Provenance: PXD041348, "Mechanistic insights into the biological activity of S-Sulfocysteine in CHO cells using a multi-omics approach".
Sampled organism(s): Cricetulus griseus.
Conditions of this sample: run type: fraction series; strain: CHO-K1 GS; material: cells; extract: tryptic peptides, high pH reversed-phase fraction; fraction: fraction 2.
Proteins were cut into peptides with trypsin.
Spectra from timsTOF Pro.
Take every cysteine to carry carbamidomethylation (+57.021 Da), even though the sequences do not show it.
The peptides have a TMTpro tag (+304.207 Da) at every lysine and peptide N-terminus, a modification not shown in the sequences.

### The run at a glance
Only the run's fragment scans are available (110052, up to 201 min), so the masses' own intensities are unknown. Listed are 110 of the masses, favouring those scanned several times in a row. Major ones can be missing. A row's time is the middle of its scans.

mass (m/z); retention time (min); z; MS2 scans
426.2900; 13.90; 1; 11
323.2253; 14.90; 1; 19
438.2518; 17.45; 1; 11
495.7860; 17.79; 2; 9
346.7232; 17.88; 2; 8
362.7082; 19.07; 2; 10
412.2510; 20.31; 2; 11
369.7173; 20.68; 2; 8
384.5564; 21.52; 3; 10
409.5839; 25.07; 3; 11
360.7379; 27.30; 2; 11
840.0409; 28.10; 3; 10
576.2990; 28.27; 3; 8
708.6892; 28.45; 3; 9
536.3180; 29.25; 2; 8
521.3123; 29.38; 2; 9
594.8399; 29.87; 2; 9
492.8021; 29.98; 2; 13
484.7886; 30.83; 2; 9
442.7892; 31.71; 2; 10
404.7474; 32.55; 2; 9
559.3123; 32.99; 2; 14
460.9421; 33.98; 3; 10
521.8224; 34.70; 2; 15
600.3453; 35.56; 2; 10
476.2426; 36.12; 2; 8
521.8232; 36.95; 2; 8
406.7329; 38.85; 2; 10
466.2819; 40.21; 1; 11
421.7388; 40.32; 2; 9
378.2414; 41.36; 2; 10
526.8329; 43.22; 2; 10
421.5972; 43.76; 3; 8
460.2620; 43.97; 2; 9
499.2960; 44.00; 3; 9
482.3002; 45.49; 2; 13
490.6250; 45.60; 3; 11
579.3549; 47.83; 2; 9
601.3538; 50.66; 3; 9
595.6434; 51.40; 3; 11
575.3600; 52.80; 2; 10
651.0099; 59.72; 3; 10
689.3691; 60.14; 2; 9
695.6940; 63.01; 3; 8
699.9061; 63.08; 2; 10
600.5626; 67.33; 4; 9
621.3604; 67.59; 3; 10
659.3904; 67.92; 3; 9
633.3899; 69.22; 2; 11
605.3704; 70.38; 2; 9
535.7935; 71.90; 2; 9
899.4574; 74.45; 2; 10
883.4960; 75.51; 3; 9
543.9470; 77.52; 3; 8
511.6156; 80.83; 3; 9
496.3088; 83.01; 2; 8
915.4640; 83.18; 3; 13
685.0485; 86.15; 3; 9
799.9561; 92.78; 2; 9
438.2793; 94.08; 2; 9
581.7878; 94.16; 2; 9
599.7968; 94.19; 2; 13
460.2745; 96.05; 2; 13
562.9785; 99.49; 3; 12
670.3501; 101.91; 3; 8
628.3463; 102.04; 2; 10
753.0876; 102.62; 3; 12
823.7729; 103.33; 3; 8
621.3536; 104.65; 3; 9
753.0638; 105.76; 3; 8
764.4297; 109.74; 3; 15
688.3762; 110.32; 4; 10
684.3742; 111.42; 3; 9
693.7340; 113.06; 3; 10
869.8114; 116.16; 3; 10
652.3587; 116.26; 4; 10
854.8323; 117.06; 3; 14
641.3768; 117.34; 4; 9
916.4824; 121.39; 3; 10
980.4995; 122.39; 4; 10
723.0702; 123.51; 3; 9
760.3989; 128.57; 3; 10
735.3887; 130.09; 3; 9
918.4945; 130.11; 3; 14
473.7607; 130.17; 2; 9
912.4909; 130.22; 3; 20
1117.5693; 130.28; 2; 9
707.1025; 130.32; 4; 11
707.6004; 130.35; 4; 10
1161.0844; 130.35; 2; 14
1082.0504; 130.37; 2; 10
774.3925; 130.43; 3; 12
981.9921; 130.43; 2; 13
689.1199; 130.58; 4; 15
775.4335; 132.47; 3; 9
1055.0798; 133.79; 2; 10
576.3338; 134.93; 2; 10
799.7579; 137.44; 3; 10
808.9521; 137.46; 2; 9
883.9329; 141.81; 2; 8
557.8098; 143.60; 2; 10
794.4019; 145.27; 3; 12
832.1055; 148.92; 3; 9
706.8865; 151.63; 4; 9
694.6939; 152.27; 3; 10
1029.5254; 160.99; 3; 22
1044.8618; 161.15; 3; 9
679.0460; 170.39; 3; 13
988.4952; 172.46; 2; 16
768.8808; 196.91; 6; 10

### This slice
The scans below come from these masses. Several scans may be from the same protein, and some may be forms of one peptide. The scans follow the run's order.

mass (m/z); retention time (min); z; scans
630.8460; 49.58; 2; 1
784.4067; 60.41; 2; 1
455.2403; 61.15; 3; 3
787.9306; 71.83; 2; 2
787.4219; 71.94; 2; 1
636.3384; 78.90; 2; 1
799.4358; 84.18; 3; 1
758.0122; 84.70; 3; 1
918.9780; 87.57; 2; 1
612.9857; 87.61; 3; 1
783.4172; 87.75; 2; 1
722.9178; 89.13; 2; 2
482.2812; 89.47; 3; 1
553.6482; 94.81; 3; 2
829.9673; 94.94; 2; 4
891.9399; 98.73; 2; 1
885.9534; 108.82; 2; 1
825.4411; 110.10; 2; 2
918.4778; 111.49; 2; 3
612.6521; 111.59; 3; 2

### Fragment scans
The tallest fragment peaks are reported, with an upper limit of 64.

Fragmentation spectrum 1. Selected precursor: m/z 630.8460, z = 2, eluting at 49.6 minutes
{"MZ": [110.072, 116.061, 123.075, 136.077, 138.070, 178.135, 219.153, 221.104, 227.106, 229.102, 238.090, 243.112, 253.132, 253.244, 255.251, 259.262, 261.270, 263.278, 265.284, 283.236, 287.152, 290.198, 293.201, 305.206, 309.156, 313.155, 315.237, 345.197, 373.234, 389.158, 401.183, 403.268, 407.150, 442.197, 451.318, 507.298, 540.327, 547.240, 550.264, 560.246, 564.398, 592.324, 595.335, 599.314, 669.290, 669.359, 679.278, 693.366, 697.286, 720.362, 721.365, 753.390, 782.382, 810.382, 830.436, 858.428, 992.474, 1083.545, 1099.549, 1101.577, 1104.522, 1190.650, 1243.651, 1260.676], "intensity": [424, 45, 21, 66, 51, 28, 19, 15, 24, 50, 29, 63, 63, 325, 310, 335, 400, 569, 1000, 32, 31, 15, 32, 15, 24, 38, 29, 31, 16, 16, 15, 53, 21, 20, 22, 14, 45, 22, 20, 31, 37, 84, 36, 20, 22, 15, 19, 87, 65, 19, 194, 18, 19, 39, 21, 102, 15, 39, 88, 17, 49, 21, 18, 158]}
Shortlist: unassigned

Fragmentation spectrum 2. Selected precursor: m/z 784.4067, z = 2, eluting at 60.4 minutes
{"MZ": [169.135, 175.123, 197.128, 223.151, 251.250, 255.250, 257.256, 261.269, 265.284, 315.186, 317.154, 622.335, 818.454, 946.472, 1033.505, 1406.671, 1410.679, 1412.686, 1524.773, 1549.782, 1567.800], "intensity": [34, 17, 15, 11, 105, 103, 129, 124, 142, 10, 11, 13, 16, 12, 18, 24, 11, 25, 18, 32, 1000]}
Shortlist:
  TESPVLTNSCR (highly likely)
Protein: Protein unc-45 homolog A (Unc45a, A0A9J7FQL1)
Marked peaks: 946.472 y8, 1033.505 y9, 622.335 b3, 818.454 b5, 1567.800 parent

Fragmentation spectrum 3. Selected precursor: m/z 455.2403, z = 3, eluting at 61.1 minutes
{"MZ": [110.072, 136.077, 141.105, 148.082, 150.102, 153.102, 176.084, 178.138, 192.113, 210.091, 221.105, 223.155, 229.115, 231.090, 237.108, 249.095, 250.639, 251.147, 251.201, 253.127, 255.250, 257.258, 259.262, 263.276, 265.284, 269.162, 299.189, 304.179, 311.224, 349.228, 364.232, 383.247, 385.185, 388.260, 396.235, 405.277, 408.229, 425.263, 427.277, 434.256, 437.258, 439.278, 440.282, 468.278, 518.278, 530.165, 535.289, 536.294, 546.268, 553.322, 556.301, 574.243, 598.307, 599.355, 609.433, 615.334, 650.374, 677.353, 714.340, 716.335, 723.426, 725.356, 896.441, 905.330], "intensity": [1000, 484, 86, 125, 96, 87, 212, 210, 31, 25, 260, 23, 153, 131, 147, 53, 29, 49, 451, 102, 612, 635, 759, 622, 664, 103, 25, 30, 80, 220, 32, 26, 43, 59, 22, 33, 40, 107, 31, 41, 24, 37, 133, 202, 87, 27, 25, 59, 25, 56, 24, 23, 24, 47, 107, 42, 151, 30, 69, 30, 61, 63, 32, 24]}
Shortlist:
  YMDPQHIR (highly likely)
Protein: Malonyl-CoA-acyl carrier protein transacylase, mitochondrial (I79_015852, G3HXT8)
Marked peaks: 425.263 y3, 553.322 y4, 650.374 y5, 896.441 y7, 468.278 b1, 714.340 b3, 536.294 y4-17, 440.282 a1, 110.072 imm(H), 136.077 imm(Y)

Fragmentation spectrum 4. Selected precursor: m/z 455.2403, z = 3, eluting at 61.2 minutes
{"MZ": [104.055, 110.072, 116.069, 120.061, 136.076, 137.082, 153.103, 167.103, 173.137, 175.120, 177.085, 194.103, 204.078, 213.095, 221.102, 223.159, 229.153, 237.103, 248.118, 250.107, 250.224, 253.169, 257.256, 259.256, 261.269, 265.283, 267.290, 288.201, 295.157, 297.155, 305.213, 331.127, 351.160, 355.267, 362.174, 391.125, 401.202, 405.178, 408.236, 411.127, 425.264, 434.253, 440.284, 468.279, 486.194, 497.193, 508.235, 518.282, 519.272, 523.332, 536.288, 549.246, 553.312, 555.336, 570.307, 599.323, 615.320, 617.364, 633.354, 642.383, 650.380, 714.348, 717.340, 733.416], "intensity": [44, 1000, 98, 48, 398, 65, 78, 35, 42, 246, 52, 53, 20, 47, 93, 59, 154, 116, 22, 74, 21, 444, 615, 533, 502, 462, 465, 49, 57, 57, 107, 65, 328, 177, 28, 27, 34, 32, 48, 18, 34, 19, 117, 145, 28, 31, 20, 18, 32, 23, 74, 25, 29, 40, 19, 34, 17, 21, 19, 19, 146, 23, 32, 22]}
Same precursor as scan 3 and at about the same time. Recurring here: that scan's b1, b3, y3 and y5.
Shortlist:
  YMDPQHIR (almost certain)
Protein: Malonyl-CoA-acyl carrier protein transacylase, mitochondrial (I79_015852, G3HXT8)
Marked peaks: 175.120 y1, 288.201 y2, 425.264 y3, 650.380 y5, 468.279 b1, 599.323 b2, 714.348 b3, 408.236 y3-17, 536.288 y4-17, 633.354 y5-17, 440.284 a1, 104.055 imm(M), 110.072 imm(H), 136.076 imm(Y), 305.213 cleaved tag

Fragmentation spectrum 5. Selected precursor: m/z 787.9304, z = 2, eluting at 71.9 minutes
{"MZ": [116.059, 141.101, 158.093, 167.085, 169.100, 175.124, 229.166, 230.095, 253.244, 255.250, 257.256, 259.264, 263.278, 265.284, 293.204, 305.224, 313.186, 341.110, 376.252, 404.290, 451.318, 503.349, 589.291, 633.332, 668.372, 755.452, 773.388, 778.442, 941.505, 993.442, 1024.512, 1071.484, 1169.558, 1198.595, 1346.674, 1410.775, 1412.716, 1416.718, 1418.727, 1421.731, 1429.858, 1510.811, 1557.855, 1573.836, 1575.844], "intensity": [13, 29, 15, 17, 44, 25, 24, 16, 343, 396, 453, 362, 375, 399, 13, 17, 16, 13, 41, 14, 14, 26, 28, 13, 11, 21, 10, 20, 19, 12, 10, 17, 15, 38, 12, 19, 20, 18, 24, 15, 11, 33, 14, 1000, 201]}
Shortlist: unknown

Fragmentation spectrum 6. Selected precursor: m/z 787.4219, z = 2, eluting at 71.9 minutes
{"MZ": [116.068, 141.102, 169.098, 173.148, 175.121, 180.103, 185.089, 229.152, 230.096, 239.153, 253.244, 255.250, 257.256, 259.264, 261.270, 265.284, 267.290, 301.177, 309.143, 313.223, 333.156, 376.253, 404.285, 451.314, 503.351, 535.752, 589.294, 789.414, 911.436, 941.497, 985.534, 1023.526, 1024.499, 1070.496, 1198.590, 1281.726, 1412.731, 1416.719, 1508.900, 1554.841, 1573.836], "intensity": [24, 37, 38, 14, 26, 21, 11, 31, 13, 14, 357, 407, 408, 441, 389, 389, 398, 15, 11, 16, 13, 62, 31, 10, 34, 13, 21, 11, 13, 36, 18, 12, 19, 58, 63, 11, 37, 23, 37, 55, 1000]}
Shortlist:
  APCPAAIPSTER (highly likely)
Protein: Secretory carrier-associated membrane protein (H671_4g12719, A0A061I638)
Marked peaks: 175.121 y1, 589.294 y5, 941.497 y9, 1198.590 y11, 376.253 b1, 985.534 b7, 1573.836 parent

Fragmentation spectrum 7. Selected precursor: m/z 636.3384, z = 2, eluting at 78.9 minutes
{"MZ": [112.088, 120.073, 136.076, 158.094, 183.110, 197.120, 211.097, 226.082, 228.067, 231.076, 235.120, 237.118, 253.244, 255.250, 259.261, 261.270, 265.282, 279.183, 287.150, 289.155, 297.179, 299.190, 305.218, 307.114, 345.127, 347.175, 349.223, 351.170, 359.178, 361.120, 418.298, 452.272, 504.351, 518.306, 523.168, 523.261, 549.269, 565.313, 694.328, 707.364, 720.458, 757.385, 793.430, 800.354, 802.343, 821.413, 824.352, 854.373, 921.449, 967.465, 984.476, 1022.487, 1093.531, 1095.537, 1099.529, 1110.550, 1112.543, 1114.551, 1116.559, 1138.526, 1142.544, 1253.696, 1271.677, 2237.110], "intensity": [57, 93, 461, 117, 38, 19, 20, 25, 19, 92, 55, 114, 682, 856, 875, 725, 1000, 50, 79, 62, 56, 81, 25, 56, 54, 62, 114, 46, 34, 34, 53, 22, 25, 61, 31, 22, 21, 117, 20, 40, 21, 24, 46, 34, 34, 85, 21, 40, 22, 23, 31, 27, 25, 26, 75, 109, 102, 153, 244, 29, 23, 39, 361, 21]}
Shortlist:
  LCENYIR (highly likely)
Protein: Protein unc-45 homolog A (Unc45a, A0A9J7FQL1)
Marked peaks: 565.313 y4, 854.373 y6, 418.298 b1, 707.364 b3, 821.413 b4, 984.476 b5, 158.094 y1-17, 967.465 b5-17, 1271.677 parent, 112.088 imm(R-17), 136.076 imm(Y)

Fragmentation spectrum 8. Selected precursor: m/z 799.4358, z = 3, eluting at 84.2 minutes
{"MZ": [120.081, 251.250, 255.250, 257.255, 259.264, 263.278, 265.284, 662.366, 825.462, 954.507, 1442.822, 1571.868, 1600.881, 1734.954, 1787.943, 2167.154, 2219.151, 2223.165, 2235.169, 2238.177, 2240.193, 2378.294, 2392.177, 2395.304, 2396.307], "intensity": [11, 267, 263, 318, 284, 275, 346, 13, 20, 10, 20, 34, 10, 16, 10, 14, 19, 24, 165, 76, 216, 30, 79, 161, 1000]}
Shortlist:
  LEDYNKAESEASK (highly likely)
Protein: Protein unc-45 homolog A (Unc45a, A0A9J7FQL1)
Marked peaks: 825.462 y5, 954.507 y6, 1734.954 y10, 662.366 b3, 1442.822 b7, 1571.868 b8, 1787.943 b10, 2396.307 parent

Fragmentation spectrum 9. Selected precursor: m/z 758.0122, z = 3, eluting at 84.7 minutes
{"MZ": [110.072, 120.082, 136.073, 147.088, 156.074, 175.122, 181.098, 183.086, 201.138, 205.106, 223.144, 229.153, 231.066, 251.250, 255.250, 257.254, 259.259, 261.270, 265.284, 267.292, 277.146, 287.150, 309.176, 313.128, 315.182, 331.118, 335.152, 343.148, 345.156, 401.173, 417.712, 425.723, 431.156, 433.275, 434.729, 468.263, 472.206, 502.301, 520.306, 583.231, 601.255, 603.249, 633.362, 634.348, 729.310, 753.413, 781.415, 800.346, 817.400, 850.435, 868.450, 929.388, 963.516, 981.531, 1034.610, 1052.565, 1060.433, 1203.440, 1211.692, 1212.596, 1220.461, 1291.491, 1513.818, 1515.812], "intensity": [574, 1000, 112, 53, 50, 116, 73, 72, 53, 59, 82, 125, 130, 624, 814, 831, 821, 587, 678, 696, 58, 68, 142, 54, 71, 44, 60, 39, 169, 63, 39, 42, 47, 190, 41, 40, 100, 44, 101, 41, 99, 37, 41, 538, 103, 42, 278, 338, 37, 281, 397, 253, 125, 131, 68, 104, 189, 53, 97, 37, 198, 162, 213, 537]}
Shortlist:
  QSNFSLACMEAQEHCR (almost certain)
Protein: Malonyl-CoA-acyl carrier protein transacylase, mitochondrial (I79_015852, G3HXT8)
Marked peaks: 175.122 y1, 335.152 y2, 472.206 y3, 601.255 y4, 729.310 y5, 800.346 y6, 929.388 y7, 1060.433 y8, 1220.461 y9, 1291.491 y10, 433.275 b1, 520.306 b2, 634.348 b3, 781.415 b4, 868.450 b5, 981.531 b6, 1052.565 b7, 1212.596 b8, 583.231 y4-18, 1203.440 y9-17, 502.301 b2-18, 850.435 b5-18, 963.516 b6-18, 110.072 imm(H), 120.082 imm(F)

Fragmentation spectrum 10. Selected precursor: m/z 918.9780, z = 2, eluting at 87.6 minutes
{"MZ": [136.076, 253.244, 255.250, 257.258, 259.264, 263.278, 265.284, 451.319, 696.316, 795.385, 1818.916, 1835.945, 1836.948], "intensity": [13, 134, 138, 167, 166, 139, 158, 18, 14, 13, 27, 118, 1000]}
Shortlist:
  CCAVYEEAVK (highly likely)
Protein: U3 small nucleolar RNA-associated protein 6 homolog (Utp6, A0A8C2LBF0)
Marked peaks: 451.319 y1, 696.316 b3, 795.385 b4, 1836.948 parent, 136.076 imm(Y)

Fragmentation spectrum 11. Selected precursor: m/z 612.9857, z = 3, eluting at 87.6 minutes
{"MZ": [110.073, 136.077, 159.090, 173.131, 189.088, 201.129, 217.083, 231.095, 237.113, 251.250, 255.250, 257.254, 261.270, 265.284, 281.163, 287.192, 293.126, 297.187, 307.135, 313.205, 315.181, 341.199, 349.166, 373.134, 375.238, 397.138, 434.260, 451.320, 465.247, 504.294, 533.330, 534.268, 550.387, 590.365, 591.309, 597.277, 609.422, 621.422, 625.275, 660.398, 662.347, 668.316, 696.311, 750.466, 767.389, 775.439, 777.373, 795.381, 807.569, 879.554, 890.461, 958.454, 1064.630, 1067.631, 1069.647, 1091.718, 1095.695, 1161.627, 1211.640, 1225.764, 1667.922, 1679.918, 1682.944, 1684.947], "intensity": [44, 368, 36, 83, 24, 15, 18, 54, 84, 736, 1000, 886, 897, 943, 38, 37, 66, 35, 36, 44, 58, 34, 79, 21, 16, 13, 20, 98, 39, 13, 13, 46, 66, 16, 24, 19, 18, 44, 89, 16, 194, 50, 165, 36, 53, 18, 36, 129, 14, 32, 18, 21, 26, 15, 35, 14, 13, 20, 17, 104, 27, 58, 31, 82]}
The same neutral mass as scan 10, in a different charge state and at about the same time. The peaks in common include that scan's b3, b4 and y1.
Shortlist:
  CCAVYEEAVK (almost certain)
Protein: U3 small nucleolar RNA-associated protein 6 homolog (Utp6, A0A8C2LBF0)
Marked peaks: 451.320 y1, 550.387 y2, 621.422 y3, 750.466 y4, 465.247 b1, 625.275 b2, 696.311 b3, 795.381 b4, 777.373 b4-18, 597.277 a2, 668.316 a3, 767.389 a4, 136.077 imm(Y)

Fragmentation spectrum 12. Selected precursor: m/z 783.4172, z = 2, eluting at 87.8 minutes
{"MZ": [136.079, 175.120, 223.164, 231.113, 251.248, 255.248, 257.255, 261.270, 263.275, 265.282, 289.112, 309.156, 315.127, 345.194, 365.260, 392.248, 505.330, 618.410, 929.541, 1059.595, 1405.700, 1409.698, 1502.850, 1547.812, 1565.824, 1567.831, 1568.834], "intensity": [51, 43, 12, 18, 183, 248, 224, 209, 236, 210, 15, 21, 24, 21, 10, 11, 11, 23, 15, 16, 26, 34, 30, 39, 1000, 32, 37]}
Shortlist:
  SLLNQCIEER (highly likely)
Protein: Target of EGR1 protein 1 (Toe1, A0A8C2MY50)
Marked peaks: 175.120 y1, 392.248 b1, 505.330 b2, 618.410 b3, 1565.824 parent

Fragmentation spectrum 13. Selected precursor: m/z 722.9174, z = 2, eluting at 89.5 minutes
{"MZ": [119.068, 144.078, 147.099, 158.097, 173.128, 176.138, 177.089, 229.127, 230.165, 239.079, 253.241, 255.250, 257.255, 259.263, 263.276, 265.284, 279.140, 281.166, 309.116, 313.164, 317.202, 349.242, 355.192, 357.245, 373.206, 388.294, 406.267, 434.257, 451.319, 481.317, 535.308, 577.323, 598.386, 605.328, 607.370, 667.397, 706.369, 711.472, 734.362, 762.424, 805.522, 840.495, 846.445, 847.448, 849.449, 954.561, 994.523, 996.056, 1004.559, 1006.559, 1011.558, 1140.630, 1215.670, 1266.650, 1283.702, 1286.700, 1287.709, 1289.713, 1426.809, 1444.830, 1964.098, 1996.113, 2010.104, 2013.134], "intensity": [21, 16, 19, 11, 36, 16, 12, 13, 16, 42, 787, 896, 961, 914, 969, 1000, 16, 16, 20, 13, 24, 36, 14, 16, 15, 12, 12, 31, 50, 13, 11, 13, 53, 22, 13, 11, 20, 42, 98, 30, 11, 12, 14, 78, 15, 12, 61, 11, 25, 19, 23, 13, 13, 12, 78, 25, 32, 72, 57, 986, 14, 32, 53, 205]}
Shortlist:
  EGNELFK (highly likely)
Protein: Protein unc-45 homolog A (Unc45a, A0A9J7FQL1)
Marked peaks: 451.319 y1, 598.386 y2, 711.472 y3, 954.561 y5, 434.257 b1, 605.328 b3, 734.362 b4, 847.448 b5, 994.523 b6, 406.267 a1, 577.323 a3, 706.369 a4, 1444.830 parent

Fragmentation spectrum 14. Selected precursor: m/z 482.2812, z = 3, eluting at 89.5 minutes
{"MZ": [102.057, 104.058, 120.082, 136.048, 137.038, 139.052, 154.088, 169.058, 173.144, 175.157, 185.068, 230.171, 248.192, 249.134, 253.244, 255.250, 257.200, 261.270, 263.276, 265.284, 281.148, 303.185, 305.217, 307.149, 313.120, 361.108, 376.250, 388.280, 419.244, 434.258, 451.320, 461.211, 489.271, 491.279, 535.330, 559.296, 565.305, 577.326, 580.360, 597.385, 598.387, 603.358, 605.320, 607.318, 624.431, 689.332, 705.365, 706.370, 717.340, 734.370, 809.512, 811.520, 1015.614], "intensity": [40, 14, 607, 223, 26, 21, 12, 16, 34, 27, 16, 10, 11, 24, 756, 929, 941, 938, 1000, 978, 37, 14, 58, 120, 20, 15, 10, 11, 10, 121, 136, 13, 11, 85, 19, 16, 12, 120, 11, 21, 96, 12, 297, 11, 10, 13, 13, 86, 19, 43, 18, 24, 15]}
Same neutral mass as scan 13, at another charge and at about the same time. Recurring here: scan 13's b1, b3, b4, y1 and y2.
Shortlist:
  EGNELFK (almost certain)
Protein: Protein unc-45 homolog A (Unc45a, A0A9J7FQL1)
Marked peaks: 451.320 y1, 598.387 y2, 434.258 b1, 491.279 b2, 605.320 b3, 734.370 b4, 717.340 b4-17, 577.326 a3, 706.370 a4, 120.082 imm(F), 305.217 cleaved tag

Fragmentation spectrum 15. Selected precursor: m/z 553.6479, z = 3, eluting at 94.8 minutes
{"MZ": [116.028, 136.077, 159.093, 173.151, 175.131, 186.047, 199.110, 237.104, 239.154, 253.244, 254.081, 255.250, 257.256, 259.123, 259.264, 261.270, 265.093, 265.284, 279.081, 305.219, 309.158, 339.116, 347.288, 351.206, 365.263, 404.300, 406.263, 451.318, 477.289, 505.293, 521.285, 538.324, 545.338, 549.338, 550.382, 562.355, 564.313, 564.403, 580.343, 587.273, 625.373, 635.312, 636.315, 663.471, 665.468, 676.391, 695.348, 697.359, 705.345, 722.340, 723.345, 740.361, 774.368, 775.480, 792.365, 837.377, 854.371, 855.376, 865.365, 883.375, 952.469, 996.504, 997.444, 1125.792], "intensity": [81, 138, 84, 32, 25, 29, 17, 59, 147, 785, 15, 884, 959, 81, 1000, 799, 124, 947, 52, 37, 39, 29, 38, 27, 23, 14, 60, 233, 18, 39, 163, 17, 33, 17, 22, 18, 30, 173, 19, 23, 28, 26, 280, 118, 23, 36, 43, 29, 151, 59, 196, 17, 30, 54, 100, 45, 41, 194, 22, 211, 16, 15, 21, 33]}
Shortlist:
  TDDSCIVLK (almost certain)
Protein: Armadillo repeat-containing protein 8 (Armc8, G3HEX6)
Marked peaks: 451.318 y1, 564.403 y2, 663.471 y3, 406.263 b1, 521.285 b2, 636.315 b3, 723.345 b4, 883.375 b5, 865.365 b5-18, 695.348 a4, 855.376 a5

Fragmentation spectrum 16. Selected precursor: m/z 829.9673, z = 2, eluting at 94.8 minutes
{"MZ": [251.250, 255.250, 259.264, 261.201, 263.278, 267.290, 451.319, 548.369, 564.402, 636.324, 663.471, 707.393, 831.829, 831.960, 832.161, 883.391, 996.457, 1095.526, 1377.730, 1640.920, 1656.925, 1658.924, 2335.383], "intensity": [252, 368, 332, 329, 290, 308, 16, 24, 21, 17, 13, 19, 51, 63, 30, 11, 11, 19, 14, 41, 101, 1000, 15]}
Same neutral mass as scan 15, in a different charge state and at about the same time. Recurring here: scan 15's b3, b5, y1, y2 and y3.
Shortlist:
  TDDSCIVLK (highly likely)
Protein: Armadillo repeat-containing protein 8 (Armc8, G3HEX6)
Marked peaks: 451.319 y1, 564.402 y2, 663.471 y3, 636.324 b3, 883.391 b5, 996.457 b6, 1095.526 b7, 1658.924 parent

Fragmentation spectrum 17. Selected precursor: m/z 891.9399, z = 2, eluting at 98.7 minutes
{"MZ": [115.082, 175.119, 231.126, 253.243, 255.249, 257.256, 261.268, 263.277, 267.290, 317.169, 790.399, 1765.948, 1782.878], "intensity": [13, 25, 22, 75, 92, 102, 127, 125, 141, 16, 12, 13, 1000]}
Shortlist:
  WLCNDQIDASTR (about even)
Protein: Protein unc-45 homolog A (Unc45a, A0A9J7FQL1), if the peptide is right
Marked peaks: 175.119 y1, 790.399 y7, 1782.878 parent

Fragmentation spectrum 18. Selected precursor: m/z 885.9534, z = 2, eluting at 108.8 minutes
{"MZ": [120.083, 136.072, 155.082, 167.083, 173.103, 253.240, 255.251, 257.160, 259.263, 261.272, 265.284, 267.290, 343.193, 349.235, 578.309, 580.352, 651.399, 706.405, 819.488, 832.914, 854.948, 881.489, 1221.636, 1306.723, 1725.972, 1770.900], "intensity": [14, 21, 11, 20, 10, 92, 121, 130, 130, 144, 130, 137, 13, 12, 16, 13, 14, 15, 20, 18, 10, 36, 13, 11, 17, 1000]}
Shortlist:
  GTDFPSTFEVGPGR (about even)
Protein: Malonyl-CoA-acyl carrier protein transacylase, mitochondrial (I79_015852, G3HXT8), if the peptide is right
Marked peaks: 578.309 b3, 1770.900 parent, 120.083 imm(F)

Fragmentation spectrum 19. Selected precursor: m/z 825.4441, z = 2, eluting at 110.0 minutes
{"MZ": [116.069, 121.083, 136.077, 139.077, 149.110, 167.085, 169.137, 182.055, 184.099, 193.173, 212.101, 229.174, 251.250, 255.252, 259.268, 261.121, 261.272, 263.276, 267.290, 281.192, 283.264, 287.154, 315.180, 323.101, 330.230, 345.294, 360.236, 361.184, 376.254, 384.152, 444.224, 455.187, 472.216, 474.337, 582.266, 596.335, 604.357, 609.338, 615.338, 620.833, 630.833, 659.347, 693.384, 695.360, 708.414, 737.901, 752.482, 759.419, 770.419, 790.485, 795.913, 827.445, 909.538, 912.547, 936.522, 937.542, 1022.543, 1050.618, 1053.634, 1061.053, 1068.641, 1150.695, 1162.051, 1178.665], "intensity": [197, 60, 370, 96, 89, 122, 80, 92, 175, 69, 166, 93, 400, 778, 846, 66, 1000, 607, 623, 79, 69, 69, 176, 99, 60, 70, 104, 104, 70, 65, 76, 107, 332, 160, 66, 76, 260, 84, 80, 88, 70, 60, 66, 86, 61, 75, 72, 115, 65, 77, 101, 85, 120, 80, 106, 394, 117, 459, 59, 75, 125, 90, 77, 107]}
Shortlist:
  AVEYGLIQPNQN (almost certain)
Protein: Protein unc-45 homolog A (Unc45a, A0A9J7FQL1)
Marked peaks: 261.121 y2, 472.216 y4, 376.254 b1, 604.357 b3, 937.542 b6, 1050.618 b7, 1178.665 b8, 455.187 y4-17, 909.538 a6, 136.077 imm(Y)

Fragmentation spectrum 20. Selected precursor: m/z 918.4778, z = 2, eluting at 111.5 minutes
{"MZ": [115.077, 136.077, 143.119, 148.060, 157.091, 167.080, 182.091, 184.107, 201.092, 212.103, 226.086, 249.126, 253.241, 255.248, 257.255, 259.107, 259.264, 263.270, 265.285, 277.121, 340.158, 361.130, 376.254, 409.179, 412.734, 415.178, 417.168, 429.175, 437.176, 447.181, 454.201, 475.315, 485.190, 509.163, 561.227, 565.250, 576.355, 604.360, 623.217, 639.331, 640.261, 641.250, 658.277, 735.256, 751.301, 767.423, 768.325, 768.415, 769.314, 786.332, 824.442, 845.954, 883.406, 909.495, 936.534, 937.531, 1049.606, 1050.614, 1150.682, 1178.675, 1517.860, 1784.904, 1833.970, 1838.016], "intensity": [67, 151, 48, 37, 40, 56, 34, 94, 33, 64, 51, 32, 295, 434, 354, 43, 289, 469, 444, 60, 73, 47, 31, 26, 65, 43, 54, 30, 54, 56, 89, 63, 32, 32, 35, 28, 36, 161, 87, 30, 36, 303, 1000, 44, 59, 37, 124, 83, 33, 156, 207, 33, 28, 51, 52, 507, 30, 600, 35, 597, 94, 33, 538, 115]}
Relative to scan 19, the neutral mass is about 186.07 Da heavier. Recurring here: scan 19's b1, b3, b6, b7 and b8. Moved by the same mass: that scan's y2 to 447.181 (y4 here), y4 to 658.277 (y6 here).
Shortlist:
  AVEYGLIQPNQNGE (almost certain)
Protein: Protein unc-45 homolog A (Unc45a, A0A9J7FQL1)
Marked peaks: 148.060 y1, 447.181 y4, 561.227 y5, 658.277 y6, 786.332 y7, 376.254 b1, 475.315 b2, 604.360 b3, 767.423 b4, 824.442 b5, 937.531 b6, 1050.614 b7, 1178.675 b8, 429.175 y4-18, 640.261 y6-18, 641.250 y6-17, 768.325 y7-18, 769.314 y7-17, 1150.682 a8, 184.107 internal PN-28, 212.103 internal PN, 340.158 internal QPN, 454.201 internal PNQN, 136.077 imm(Y)

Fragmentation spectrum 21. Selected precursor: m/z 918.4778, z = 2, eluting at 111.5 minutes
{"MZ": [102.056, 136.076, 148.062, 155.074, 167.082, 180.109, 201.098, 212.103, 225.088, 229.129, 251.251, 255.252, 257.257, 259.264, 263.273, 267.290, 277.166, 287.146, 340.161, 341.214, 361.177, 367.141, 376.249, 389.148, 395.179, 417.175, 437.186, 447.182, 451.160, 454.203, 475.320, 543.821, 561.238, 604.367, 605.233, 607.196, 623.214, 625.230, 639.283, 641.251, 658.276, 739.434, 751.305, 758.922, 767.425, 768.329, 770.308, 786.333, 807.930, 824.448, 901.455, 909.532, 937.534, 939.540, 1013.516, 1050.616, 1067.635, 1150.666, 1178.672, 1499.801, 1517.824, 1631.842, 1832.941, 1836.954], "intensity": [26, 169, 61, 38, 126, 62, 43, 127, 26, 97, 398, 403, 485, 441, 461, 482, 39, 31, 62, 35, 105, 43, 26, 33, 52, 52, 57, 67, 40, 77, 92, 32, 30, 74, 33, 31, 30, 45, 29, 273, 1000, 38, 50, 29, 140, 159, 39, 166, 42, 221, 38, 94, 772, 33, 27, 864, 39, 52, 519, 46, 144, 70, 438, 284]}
The same precursor as scan 20 and at about the same time. Recurring here: that scan's b5, b6, b7, b8, y1, y4, y6 and y7.
Shortlist:
  AVEYGLIQPNQNGE (almost certain)
Protein: Protein unc-45 homolog A (Unc45a, A0A9J7FQL1)
Marked peaks: 148.062 y1, 447.182 y4, 658.276 y6, 786.333 y7, 376.249 b1, 475.320 b2, 604.367 b3, 767.425 b4, 824.448 b5, 937.534 b6, 1050.616 b7, 1178.672 b8, 1517.824 b11, 1631.842 b12, 641.251 y6-17, 768.329 y7-18, 1499.801 b11-18, 739.434 a4, 909.532 a6, 212.103 internal PN, 340.161 internal QPN, 454.203 internal PNQN, 102.056 imm(E), 136.076 imm(Y)

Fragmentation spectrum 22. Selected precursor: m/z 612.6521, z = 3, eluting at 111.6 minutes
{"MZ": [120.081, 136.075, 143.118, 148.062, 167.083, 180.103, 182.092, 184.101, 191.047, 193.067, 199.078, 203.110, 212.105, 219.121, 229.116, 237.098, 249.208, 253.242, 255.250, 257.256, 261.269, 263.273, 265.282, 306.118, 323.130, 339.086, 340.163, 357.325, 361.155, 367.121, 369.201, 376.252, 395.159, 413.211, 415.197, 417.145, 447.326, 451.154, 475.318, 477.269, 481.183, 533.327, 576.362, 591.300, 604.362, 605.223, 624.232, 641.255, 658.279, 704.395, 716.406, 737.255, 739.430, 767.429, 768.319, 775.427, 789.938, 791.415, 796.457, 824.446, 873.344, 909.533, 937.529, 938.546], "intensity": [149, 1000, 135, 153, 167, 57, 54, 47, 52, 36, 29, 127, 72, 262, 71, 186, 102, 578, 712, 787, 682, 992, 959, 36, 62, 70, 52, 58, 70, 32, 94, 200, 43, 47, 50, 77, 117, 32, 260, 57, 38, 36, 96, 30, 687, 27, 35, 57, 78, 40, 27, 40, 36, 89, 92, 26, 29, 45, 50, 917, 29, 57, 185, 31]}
The same neutral mass as scan 20, at another charge and at about the same time. The peaks in common include that scan's b1, b2, b3, b4, b5, b6, y1 and y6.
Shortlist:
  AVEYGLIQPNQNGE (almost certain)
Protein: Protein unc-45 homolog A (Unc45a, A0A9J7FQL1)
Marked peaks: 148.062 y1, 658.279 y6, 376.252 b1, 475.318 b2, 604.362 b3, 767.429 b4, 824.446 b5, 937.529 b6, 641.255 y6-17, 768.319 y7-18, 447.326 a2, 576.362 a3, 739.430 a4, 796.457 a5, 909.533 a6, 340.163 internal QPN, 136.075 imm(Y)

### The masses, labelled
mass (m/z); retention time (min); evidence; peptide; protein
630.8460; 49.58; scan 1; unlabelled; -
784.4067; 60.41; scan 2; TESPVLTNSCR; Unc45a
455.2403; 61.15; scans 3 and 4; YMDPQHIR; Malonyl-CoA-acyl carrier protein transacylase, mitochondrial (G3HXT8)
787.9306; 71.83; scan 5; unlabelled; -
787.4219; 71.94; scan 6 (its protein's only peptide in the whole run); APCPAAIPSTER; Secretory carrier-associated membrane protein (A0A061I638) (rests on one peptide)
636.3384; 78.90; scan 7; LCENYIR; Unc45a
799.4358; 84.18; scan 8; LEDYNKAESEASK; Unc45a
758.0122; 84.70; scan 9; QSNFSLACMEAQEHCR; Malonyl-CoA-acyl carrier protein transacylase, mitochondrial (G3HXT8)
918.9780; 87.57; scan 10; CCAVYEEAVK; Utp6
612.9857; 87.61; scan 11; CCAVYEEAVK; Utp6
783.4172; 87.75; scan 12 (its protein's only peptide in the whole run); SLLNQCIEER; Toe1 (rests on one peptide)
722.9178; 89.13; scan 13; EGNELFK; Unc45a
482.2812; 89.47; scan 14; EGNELFK; Unc45a
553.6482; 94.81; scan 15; TDDSCIVLK; Armc8
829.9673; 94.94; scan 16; TDDSCIVLK; Armc8
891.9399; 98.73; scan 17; WLCNDQIDASTR (uncertain); Unc45a, if the peptide is right
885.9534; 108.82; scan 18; GTDFPSTFEVGPGR (uncertain); Malonyl-CoA-acyl carrier protein transacylase, mitochondrial (G3HXT8), if the peptide is right
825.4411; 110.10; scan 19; AVEYGLIQPNQN; Unc45a
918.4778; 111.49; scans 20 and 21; AVEYGLIQPNQNGE; Unc45a
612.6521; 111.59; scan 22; AVEYGLIQPNQNGE; Unc45a

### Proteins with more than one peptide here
- Scans 2, 7, 8, 13, 14, 19, 20, 21 and 22: 6 peptides of Protein unc-45 homolog A (Unc45a, A0A9J7FQL1). These scans cover residues 69-75, 113-125, 436-442, 696-706 and 973-986 of its 986 residues. Scan 17 may belong here too.
- Scans 3, 4 and 9: 2 peptides of Malonyl-CoA-acyl carrier protein transacylase, mitochondrial (I79_015852, G3HXT8). These scans cover residues 247-262 and 352-359 of its 429 residues. Scan 18 may belong here too.